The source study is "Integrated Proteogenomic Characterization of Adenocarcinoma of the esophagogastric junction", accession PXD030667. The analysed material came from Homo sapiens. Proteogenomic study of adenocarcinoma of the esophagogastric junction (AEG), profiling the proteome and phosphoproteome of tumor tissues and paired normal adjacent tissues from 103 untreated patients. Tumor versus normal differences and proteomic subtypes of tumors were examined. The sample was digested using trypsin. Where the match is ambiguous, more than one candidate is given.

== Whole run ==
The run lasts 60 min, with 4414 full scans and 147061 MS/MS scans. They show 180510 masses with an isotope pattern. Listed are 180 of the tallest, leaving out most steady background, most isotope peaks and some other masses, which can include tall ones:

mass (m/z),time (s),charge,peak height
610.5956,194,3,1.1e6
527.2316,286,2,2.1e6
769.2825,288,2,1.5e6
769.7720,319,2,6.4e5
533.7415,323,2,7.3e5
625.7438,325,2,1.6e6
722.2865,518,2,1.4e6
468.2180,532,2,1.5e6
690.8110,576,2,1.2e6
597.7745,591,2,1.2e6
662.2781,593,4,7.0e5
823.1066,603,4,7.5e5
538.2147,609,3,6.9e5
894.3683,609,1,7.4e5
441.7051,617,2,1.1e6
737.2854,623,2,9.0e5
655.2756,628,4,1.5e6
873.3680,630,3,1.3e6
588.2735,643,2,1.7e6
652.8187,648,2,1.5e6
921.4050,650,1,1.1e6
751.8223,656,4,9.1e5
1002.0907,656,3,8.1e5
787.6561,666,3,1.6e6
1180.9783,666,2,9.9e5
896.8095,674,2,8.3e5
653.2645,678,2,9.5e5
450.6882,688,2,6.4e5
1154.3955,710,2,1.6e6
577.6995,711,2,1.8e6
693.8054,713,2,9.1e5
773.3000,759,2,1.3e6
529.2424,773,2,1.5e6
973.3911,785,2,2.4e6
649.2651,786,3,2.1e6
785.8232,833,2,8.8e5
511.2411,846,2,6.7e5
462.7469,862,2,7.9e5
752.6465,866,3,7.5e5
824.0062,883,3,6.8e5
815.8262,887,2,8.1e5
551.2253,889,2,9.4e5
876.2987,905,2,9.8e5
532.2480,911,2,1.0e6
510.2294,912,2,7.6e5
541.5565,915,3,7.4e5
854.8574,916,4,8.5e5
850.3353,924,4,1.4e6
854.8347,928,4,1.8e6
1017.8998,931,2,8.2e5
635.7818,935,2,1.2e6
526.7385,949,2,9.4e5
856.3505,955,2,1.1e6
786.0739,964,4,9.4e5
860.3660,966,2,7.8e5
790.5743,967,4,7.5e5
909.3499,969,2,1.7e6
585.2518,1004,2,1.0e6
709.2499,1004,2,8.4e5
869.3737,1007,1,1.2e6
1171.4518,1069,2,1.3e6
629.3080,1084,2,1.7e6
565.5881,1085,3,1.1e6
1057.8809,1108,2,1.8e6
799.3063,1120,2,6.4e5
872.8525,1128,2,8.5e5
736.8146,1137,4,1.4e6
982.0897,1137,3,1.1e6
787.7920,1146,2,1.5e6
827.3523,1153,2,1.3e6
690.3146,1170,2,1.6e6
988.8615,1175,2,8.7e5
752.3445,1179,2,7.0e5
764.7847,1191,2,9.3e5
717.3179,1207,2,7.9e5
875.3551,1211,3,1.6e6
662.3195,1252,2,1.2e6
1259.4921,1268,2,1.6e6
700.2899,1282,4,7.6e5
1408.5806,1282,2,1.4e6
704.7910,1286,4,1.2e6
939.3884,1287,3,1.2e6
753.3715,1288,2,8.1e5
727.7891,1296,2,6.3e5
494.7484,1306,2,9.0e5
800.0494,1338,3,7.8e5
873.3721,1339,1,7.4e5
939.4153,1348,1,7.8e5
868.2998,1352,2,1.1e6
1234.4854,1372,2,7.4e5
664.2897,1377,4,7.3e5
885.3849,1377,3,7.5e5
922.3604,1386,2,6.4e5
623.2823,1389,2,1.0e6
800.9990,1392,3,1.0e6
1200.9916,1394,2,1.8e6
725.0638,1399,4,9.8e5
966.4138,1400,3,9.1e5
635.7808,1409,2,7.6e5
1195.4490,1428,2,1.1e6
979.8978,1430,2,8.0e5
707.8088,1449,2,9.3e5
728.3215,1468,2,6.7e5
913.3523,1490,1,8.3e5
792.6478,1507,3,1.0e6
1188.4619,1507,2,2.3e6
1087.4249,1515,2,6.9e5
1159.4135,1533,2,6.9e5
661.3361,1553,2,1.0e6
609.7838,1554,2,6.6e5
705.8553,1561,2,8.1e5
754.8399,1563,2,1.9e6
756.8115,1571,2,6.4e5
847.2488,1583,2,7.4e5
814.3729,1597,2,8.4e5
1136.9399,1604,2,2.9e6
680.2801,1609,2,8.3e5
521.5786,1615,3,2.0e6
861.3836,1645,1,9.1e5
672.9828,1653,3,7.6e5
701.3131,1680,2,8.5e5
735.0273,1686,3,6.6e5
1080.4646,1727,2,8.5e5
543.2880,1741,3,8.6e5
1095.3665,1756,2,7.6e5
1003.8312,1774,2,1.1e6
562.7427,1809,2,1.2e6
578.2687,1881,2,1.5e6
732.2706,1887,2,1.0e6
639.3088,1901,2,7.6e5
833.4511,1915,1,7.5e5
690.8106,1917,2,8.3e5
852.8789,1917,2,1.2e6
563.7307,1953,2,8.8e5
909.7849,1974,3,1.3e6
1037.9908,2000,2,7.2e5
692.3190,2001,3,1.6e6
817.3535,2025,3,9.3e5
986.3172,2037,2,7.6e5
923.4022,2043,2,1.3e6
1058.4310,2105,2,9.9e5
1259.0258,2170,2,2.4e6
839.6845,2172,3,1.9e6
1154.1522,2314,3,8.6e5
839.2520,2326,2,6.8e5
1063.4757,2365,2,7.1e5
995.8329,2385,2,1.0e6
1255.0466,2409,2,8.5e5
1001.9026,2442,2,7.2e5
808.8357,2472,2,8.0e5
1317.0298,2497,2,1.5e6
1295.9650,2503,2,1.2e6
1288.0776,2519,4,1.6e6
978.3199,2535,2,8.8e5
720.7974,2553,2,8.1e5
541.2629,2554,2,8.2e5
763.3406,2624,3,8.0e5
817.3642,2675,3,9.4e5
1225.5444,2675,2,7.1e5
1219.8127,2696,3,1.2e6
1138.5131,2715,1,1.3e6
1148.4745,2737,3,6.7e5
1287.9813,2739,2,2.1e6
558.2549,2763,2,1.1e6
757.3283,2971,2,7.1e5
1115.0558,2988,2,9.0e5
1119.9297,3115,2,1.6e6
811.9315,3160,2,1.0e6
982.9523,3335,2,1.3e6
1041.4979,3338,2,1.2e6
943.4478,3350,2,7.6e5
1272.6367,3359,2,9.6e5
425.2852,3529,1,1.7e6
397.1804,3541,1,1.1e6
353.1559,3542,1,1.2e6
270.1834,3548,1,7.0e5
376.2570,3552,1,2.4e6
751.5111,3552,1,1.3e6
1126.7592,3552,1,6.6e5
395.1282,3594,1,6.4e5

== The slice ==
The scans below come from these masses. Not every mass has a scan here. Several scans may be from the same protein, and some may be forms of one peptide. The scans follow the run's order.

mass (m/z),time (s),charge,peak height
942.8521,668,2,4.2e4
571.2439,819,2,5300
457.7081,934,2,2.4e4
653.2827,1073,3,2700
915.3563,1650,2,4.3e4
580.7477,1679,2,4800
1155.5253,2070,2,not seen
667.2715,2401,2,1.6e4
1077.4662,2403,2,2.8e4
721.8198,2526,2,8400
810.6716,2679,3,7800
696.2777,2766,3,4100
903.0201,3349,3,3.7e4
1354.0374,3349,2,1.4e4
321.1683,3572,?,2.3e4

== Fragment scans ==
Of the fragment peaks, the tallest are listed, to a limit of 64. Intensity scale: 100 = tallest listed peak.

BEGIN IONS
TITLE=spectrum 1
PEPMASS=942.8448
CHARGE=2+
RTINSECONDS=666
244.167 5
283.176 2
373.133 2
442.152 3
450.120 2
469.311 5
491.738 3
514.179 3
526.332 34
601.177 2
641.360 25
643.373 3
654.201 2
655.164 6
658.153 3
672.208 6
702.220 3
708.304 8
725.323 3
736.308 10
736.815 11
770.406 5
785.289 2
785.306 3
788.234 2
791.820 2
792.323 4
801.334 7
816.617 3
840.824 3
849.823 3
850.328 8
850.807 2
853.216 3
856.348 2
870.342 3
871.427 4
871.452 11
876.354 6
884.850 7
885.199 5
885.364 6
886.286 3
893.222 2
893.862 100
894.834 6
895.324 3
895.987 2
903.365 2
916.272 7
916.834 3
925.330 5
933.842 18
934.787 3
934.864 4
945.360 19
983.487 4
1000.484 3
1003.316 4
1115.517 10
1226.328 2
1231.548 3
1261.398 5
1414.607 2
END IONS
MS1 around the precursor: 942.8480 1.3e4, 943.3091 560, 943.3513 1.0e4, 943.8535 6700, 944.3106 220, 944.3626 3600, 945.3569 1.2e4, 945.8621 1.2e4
Peak annotations: none
Best candidate: not identified

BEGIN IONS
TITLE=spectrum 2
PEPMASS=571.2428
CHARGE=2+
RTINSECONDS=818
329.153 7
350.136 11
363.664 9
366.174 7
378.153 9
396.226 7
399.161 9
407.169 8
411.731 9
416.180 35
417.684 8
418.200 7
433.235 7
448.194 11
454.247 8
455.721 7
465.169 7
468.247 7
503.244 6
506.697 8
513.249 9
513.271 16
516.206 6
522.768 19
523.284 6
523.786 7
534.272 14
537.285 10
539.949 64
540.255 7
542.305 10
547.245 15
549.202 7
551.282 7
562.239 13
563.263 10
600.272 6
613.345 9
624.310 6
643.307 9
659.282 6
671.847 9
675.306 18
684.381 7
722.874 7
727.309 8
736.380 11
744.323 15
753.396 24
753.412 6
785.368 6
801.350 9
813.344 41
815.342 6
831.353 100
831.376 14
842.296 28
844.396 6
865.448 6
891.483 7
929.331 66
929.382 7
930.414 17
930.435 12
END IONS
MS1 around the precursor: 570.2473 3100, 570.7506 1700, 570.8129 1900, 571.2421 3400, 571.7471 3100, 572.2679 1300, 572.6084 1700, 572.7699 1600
Peak annotations:
- 831.35: y7-H3PO4
- 929.33: y7
- 416.18: y7-H3PO4 2+
- 842.30: y6
- 675.31: y5
- 744.32: y6-H3PO4
- 547.25: y4
- 562.24: parent-H2O 2+
- 930.44: y8-H3PO4
- 418.20: y3
- 329.15: y5-H2O 2+
- 465.17: y7 2+
Best candidate: LVSS[Phospho]QEQDR (secure, 99%)
Source protein: RB1-inducible coiled-coil protein 1 (RB1CC1, Q8TDY2)

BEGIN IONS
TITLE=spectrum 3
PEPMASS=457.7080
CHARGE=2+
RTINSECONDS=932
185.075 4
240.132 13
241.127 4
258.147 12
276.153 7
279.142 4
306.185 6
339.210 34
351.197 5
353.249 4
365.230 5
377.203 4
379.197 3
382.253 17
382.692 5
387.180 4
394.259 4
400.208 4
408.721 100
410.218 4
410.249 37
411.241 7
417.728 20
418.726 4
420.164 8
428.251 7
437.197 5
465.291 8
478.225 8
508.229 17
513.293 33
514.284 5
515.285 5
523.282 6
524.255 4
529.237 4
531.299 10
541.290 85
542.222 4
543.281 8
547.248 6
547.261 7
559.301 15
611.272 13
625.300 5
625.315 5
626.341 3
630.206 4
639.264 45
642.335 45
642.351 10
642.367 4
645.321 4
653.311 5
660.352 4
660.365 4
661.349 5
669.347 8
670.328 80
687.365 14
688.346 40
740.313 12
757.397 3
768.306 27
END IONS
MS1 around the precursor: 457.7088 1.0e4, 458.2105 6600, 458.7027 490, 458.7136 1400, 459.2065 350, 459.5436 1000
Peak annotations:
- 408.72: parent-H3PO4 2+
- 541.29: b5-H3PO4
- 670.33: b6-H3PO4
- 639.26: b5
- 410.25: b4-H3PO4
- 339.21: b3-H3PO4
- 768.31: b6
- 508.23: b4
- 611.27: a5
- 740.31: y6-H2O
- 258.15: y2-H2O
- 420.16: b3-NH3
- 478.23: y4
- 276.15: y2
- 547.25: y5-H3PO4
- 437.20: b3
Best candidate: RLS[Phospho]AMEK (probable, 95%)
Source protein: Myelin protein P0 (MPZ, P25189)

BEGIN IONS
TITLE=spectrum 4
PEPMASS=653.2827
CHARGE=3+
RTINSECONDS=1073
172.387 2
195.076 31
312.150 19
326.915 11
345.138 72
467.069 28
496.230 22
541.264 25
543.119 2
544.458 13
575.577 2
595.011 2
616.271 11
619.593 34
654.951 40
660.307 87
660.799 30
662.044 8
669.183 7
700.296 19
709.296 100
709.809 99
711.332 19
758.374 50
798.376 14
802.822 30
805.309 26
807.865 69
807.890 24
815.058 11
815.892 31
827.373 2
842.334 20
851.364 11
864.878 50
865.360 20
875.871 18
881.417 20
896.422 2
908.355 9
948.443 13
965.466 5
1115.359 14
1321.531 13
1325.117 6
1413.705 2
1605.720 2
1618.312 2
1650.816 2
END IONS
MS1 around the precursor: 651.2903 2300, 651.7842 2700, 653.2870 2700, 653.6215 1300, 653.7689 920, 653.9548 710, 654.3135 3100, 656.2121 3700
Peak annotations:
- 709.30: y12 2+
- 660.31: y12-H3PO4 2+
- 345.14: b3
- 864.88: y15 2+
- 758.37: y14-H3PO4 2+
- 815.89: y15-H3PO4 2+
- 541.26: b5
- 842.33: b15 2+
- 700.30: y12-H2O 2+
- 711.33: y6-H3PO4
- 798.38: y7-H3PO4
- 948.44: b9-NH3
- 965.47: b9
Best candidate: TQDPVPPETPSDS[Phospho]DHKK (uncertain, 55%); TQDPVPPETPS[Phospho]DSDHKK (outside chance, 30%)
The fragments leave the site open.
Source protein: Mediator of RNA polymerase II transcription subunit 19 (MED19, A0JLT2)

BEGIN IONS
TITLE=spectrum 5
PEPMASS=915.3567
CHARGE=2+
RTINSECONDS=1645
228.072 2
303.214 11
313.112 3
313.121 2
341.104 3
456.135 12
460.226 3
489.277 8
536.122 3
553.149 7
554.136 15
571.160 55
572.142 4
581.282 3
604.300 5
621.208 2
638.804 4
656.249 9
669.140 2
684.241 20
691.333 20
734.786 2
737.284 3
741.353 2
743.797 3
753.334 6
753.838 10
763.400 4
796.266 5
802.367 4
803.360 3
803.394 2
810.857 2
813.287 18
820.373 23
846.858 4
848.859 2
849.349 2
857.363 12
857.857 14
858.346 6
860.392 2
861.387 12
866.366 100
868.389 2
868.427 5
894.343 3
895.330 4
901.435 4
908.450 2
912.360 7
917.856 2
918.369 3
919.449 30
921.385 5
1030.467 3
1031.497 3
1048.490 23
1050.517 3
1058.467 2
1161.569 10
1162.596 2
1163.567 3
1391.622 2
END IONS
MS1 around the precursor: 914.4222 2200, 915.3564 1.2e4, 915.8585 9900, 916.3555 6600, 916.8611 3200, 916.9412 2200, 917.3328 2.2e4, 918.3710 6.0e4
Peak annotations:
- 866.37: parent-H3PO4 2+
- 571.16: b5-H3PO4
- 919.45: y8
- 1048.49: y9
- 820.37: y7
- 684.24: b6-H3PO4
- 691.33: y6
- 813.29: b7-H3PO4
- 456.14: b4-H3PO4
- 303.21: y2
- 1161.57: y10
- 753.84: y13 2+ iso1
- 489.28: y4
- 912.36: b8-H3PO4
- 753.33: y13 2+
- 604.30: y5
- 802.37: y7-H2O
- 638.80: y11 2+
- 901.44: y8-H2O
- 341.10: b3-H3PO4
- 803.36: y7-NH3
- 581.28: y10 2+
- 1030.47: y9-H2O
- 460.23: y8 2+
- 810.86: y14 2+
- 1391.62: y12
- 669.14: b5
Best candidate: [Acetyl]-S[Phospho]DNDDIEVESDADKR (secure, 99%)
Source protein: Isoform 2 of Protein max (MAX, P61244-2)

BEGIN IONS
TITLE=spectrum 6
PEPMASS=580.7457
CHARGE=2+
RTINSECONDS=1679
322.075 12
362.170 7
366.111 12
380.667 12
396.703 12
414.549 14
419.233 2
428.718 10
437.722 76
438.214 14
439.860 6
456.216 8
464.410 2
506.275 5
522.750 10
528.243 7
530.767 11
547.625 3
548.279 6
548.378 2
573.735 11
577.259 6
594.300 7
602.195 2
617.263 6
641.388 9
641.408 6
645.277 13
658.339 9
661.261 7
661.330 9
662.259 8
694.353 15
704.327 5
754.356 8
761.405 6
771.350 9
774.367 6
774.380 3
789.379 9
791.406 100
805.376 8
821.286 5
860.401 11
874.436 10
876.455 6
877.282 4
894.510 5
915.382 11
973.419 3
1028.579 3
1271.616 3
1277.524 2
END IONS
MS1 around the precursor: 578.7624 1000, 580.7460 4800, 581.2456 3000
Peak annotations:
- 791.41: y7
- 437.72: y8-H3PO4 2+
- 694.35: y6
- 874.44: y8-H3PO4
- 506.28: y4
- 774.38: y7-NH3
- 419.23: y3
Best candidate: STT[Phospho]PTSSPFR (uncertain, 50%)
Source protein: Protein PRRC2C (PRRC2C, Q9Y520), if the peptide is right

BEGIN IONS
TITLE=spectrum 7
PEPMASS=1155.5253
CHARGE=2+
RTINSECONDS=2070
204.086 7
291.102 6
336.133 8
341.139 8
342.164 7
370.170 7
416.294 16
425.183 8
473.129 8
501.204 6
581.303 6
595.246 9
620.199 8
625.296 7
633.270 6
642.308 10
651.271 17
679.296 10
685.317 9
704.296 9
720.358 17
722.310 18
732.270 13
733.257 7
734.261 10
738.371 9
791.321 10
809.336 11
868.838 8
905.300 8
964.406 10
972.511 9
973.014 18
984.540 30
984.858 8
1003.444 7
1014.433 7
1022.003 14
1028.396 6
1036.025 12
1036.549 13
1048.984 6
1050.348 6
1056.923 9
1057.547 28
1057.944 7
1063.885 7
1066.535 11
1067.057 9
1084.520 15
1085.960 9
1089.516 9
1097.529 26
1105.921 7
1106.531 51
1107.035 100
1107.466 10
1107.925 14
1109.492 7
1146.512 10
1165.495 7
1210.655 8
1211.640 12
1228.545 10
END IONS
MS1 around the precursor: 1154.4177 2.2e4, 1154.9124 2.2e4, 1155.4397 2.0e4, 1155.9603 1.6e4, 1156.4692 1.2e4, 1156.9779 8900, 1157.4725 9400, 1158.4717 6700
Peak annotations:
- 1107.04: parent-H3PO4 2+ iso1
- 1106.53: parent-H3PO4 2+
- 984.54: y8
- 973.01: y17-H3PO4 2+ iso1
- 722.31: b6
- 416.29: y3
- 1146.51: parent-H2O 2+
- 1228.55: b11-H3PO4
- 738.37: b7-H3PO4
- 972.51: y17-H3PO4 2+
- 704.30: b6-H2O
- 1210.66: y10
Best candidate: TS[Phospho]PLKDNPS[Phospho]PEPQLDDIKR (favoured, 70%); T[Phospho]SPLKDNPS[Phospho]PEPQLDDIKR (outside chance, 20%)
The fragments leave the site open.
Source protein: ELL-associated factor 1 (EAF1, Q96JC9)

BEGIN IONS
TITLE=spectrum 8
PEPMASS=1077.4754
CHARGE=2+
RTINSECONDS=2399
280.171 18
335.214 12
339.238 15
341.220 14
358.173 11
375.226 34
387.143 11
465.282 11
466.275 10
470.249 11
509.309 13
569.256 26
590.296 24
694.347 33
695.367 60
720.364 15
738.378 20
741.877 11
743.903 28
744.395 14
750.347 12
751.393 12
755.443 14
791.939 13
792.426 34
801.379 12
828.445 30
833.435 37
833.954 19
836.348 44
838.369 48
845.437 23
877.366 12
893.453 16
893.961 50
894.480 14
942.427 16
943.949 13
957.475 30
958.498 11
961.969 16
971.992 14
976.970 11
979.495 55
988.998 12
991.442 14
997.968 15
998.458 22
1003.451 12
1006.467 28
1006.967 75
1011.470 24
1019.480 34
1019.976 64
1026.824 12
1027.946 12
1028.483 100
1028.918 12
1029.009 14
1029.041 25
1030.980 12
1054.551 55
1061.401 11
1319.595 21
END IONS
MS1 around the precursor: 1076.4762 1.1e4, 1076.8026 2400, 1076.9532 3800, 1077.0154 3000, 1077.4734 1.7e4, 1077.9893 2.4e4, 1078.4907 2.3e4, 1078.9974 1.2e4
Peak annotations:
- 1028.48: parent-H3PO4 2+
- 1054.55: y9
- 838.37: y14 2+
- 836.35: b7
- 375.23: y3
- 828.45: y7
- 957.48: y8
- 569.26: internal PQLDD
- 738.38: b7-H3PO4
- 339.24: internal PLK
- 894.48: y16-H3PO4 2+
- 509.31: b5-H3PO4
- 358.17: internal KDN
Best candidate: T[Phospho]SPLKDNPS[Phospho]PEPQLDDIK (favoured, 75%); TS[Phospho]PLKDNPS[Phospho]PEPQLDDIK (outside chance, 15%)
The fragments leave the site open.
Source protein: ELL-associated factor 1 (EAF1, Q96JC9)

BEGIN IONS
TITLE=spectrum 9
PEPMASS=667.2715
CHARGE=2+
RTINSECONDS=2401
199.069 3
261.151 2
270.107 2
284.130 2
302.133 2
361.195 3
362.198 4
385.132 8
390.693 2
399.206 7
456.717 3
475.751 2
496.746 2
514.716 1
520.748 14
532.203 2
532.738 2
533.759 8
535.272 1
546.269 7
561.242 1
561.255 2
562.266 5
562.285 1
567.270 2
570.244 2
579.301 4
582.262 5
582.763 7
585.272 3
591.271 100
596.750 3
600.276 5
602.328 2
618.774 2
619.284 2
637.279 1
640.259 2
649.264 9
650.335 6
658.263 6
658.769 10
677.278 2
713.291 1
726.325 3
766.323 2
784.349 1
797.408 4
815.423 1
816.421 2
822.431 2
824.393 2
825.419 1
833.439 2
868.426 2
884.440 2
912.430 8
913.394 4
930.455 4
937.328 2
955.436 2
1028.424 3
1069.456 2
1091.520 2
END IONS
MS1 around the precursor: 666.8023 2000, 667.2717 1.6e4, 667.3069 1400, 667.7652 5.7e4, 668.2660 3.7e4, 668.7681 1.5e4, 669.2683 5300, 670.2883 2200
Peak annotations: none
Best candidate: unidentified

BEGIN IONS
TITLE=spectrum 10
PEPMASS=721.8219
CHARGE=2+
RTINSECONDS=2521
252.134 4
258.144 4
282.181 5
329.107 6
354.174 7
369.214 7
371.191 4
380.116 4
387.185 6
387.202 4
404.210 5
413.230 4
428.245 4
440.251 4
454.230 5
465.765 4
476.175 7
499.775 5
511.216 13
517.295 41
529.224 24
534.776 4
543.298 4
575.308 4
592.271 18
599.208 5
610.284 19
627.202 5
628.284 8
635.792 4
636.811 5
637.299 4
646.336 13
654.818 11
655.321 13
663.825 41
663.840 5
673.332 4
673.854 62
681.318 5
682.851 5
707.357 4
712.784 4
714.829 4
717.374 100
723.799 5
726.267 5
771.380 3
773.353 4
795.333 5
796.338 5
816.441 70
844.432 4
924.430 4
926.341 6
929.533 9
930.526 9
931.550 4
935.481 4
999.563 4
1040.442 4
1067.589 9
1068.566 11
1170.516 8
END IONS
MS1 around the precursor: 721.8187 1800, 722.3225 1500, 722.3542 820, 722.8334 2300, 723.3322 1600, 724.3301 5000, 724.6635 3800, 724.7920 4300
Peak annotations:
- 717.37: y6
- 816.44: y7
- 517.30: y4
- 529.22: b6-H3PO4
- 592.27: y10 2+
- 646.34: y5
- 929.53: y8
- 628.28: b7-H3PO4
- 387.19: y3-NH3
- 926.34: b9
- 329.11: b4-H2O
- 726.27: b7
- 599.21: a6
- 499.78: y9-H3PO4 2+
- 404.21: y3
- 627.20: b6
- 371.19: internal ELQ
- 543.30: y10-H3PO4 2+
- 258.14: y2-H2O
- 635.79: y11 2+
Best candidate: GDSSS[Phospho]LVAELQEK (favoured, 75%); GDSS[Phospho]SLVAELQEK (outside chance, 20%)
The fragments leave the site open.
Source protein: RB1-inducible coiled-coil protein 1 (RB1CC1, Q8TDY2)

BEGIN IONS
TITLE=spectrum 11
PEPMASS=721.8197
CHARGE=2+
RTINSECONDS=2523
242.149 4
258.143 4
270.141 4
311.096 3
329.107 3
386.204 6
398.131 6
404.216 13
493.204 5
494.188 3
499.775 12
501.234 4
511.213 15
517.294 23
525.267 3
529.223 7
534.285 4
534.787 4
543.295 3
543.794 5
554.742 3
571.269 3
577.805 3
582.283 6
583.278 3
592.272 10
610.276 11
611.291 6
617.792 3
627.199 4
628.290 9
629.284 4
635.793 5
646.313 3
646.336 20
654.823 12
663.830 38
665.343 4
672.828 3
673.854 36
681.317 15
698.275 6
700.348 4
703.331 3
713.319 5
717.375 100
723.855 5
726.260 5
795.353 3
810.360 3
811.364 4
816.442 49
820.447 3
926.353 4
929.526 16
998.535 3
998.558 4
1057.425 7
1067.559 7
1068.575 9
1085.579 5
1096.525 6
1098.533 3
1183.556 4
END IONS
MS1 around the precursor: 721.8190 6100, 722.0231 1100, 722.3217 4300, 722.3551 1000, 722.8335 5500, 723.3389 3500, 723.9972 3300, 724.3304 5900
Peak annotations:
- 717.38: y6
- 816.44: y7
- 517.29: y4
- 646.34: y5
- 929.53: y8
- 404.22: y3
- 499.78: y9-H3PO4 2+
- 592.27: y10 2+
- 628.29: b7-H3PO4
- 529.22: b6-H3PO4
- 698.28: a7
- 1096.53: y9
- 386.20: y3-H2O
- 726.26: b7
- 713.32: parent-NH3 2+
- 635.79: y11 2+
- 543.79: y10-H3PO4 2+ iso1
- 1085.58: y10-H3PO4
- 700.35: y6-NH3
- 926.35: b9
- 242.15: internal LQ
- 1183.56: y10
- 998.56: y9-H3PO4
- 627.20: b6
- 258.14: y2-H2O
- 543.30: y10-H3PO4 2+
- 583.28: y10-H2O 2+
- 672.83: parent-H3PO4 2+
- 329.11: b4-H2O
Best candidate: GDSSS[Phospho]LVAELQEK (secure, 98%)
Source protein: RB1-inducible coiled-coil protein 1 (RB1CC1, Q8TDY2)

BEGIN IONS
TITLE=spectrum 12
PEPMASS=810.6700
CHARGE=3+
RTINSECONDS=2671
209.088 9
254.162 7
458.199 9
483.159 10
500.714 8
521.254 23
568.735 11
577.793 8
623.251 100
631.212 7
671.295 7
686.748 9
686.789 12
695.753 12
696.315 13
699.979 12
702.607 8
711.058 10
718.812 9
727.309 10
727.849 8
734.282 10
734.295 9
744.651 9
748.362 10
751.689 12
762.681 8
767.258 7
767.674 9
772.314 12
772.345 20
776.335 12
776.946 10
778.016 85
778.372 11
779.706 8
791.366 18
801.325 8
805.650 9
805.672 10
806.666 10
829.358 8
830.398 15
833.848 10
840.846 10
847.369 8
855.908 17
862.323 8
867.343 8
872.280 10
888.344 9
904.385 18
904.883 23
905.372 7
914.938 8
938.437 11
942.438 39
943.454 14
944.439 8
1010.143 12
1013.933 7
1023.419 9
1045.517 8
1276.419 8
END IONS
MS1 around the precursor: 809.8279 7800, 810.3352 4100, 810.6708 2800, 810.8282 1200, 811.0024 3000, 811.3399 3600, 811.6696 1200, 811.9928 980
Peak annotations: none
Best candidate: unidentified

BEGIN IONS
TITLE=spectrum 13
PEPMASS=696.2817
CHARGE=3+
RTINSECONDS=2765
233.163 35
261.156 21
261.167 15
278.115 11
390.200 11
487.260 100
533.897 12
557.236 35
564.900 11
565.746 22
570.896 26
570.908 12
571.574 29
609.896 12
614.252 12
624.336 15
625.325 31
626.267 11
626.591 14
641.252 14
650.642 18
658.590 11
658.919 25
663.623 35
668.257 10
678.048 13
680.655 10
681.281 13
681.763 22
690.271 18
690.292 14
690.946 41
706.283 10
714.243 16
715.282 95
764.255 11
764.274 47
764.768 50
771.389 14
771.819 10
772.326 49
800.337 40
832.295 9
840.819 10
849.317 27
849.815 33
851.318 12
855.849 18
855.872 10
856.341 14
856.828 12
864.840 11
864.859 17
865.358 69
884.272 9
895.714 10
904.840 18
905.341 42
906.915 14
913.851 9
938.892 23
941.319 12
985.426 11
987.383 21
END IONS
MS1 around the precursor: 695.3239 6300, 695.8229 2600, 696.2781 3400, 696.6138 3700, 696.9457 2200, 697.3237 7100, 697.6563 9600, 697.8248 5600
Peak annotations:
- 487.26: y4
- 715.28: y12-H3PO4 2+
- 764.77: y12 2+ iso1
- 764.27: y12 2+
- 905.34: y15-NH3 2+
- 800.34: b14-H3PO4 2+
- 557.24: y9-NH3 2+
- 663.62: parent-H3PO4 3+
- 233.16: a2
- 849.82: b14 2+ iso1
- 849.32: b14 2+
- 658.92: y16 3+ iso1
- 565.75: y9 2+
- 987.38: y16 2+
- 261.16: b2
- 904.84: y15-H2O 2+
- 690.27: parent-H2O 3+
- 864.86: y15-H3PO4 2+
- 771.39: y6
- 614.25: y10-H2O 2+
- 658.59: y16 3+
- 390.20: b3
- 771.82: y13-H3PO4 2+
- 840.82: y14-NH3 2+
- 913.85: y15 2+
Best candidate: LFEGLS[Phospho]DDEDDFHPNTR (secure, 99%)
Source protein: Ubiquitin-like protein 7 (UBL7, Q96S82)

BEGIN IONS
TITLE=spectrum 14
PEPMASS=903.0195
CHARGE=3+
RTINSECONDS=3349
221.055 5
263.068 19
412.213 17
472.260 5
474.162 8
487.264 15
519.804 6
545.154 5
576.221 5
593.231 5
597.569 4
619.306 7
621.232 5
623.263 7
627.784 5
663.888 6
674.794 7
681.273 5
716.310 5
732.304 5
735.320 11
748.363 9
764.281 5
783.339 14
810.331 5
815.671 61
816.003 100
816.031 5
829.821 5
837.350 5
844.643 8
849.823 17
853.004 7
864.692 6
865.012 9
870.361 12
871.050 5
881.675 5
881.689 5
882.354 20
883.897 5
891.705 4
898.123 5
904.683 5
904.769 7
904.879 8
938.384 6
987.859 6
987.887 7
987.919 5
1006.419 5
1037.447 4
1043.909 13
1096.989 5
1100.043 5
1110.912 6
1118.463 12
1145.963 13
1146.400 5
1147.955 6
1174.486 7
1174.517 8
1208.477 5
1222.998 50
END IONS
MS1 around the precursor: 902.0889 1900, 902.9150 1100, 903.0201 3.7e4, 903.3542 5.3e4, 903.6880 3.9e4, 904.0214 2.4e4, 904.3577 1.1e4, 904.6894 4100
Peak annotations:
- 816.00: y21 3+ iso1
- 815.67: y21 3+
- 1223.00: y21 2+
- 263.07: b2
- 487.26: y4
- 1145.96: y19 2+
- 1043.91: y17 2+
- 870.36: parent-H3PO4 3+
- 474.16: b5
- 623.26: y10 2+
- 1174.49: y20 2+
- 938.38: y16-H3PO4 2+
- 1110.91: b19 2+
- 764.28: y12 2+
- 1096.99: y19-H3PO4 2+
- 716.31: b7-H2O
- 621.23: b6
- 881.69: parent-CH4SO 3+
Best candidate: DM[Oxidation]PGGFLFEGLS[Phospho]DDEDDFHPNTR (probable, 90%)
Source protein: Ubiquitin-like protein 7 (UBL7, Q96S82)

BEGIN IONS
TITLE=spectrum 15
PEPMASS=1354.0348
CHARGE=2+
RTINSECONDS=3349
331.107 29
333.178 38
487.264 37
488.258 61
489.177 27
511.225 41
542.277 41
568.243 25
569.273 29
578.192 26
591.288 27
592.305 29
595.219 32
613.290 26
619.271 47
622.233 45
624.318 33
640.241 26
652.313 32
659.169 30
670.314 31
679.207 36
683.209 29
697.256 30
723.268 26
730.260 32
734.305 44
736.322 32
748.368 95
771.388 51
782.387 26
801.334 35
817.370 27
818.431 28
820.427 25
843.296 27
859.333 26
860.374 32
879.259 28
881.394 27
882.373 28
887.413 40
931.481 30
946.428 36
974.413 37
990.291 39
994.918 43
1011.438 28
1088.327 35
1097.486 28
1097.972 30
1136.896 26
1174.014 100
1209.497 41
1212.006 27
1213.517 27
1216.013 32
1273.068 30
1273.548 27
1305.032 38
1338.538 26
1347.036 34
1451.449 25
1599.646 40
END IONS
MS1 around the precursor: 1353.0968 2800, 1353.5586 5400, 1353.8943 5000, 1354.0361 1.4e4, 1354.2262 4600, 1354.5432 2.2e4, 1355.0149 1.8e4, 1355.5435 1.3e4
Relative to scan 13, the neutral mass is about 620.23 Da heavier. Shared peaks include that scan's y4 and y6. Shifted by that mass: scan 13's b2 to 881.39 (b8 here).
Peak annotations:
- 1174.01: y21-H3PO4 2+
- 771.39: y6
- 734.31: b7
- 994.92: y17-H3PO4 2+
- 1599.65: y14-H3PO4
- 1305.03: parent-H3PO4 2+
- 487.26: y4
- 946.43: b9-CH4SO
- 624.32: y5
- 670.31: b7-CH4SO
- 881.39: b8
Best candidate: DM[Oxidation]PGGFLFEGLS[Phospho]DDEDDFHPNTR (probable, 90%)
Source protein: Ubiquitin-like protein 7 (UBL7, Q96S82)

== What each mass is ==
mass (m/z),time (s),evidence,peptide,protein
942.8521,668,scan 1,unassigned,-
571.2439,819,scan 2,LVSS[Phospho]QEQDR,RB1CC1
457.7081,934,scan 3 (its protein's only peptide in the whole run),RLS[Phospho]AMEK,MPZ (rests on one peptide)
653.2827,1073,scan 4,TQDPVPPETPSDS[Phospho]DHKK (site uncertain),MED19
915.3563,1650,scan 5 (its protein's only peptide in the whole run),[Acetyl]-S[Phospho]DNDDIEVESDADKR,MAX (rests on one peptide)
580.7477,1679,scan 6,STT[Phospho]PTSSPFR (uncertain),"PRRC2C, if the peptide is right"
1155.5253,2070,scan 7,TS[Phospho]PLKDNPS[Phospho]PEPQLDDIKR (site uncertain),EAF1
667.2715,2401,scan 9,unassigned,-
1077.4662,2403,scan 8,T[Phospho]SPLKDNPS[Phospho]PEPQLDDIK (site uncertain),EAF1
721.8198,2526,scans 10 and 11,GDSSS[Phospho]LVAELQEK,RB1CC1
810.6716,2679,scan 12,unassigned,-
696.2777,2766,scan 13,LFEGLS[Phospho]DDEDDFHPNTR,UBL7
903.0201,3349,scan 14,DM[Oxidation]PGGFLFEGLS[Phospho]DDEDDFHPNTR,UBL7
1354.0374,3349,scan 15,DM[Oxidation]PGGFLFEGLS[Phospho]DDEDDFHPNTR,UBL7
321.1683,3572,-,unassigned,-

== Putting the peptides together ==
- Scans 2, 10 and 11: 2 peptides of RB1-inducible coiled-coil protein 1 (RB1CC1, Q8TDY2). These scans cover residues 1219-1227 and 1282-1294 of its 1594 residues.
- Scans 7 and 8: 2 peptides of ELL-associated factor 1 (EAF1, Q96JC9). These scans cover residues 157-175 of its 268 residues.
- Scans 13, 14 and 15: 2 peptides of Ubiquitin-like protein 7 (UBL7, Q96S82). These scans cover residues 219-241 of its 380 residues.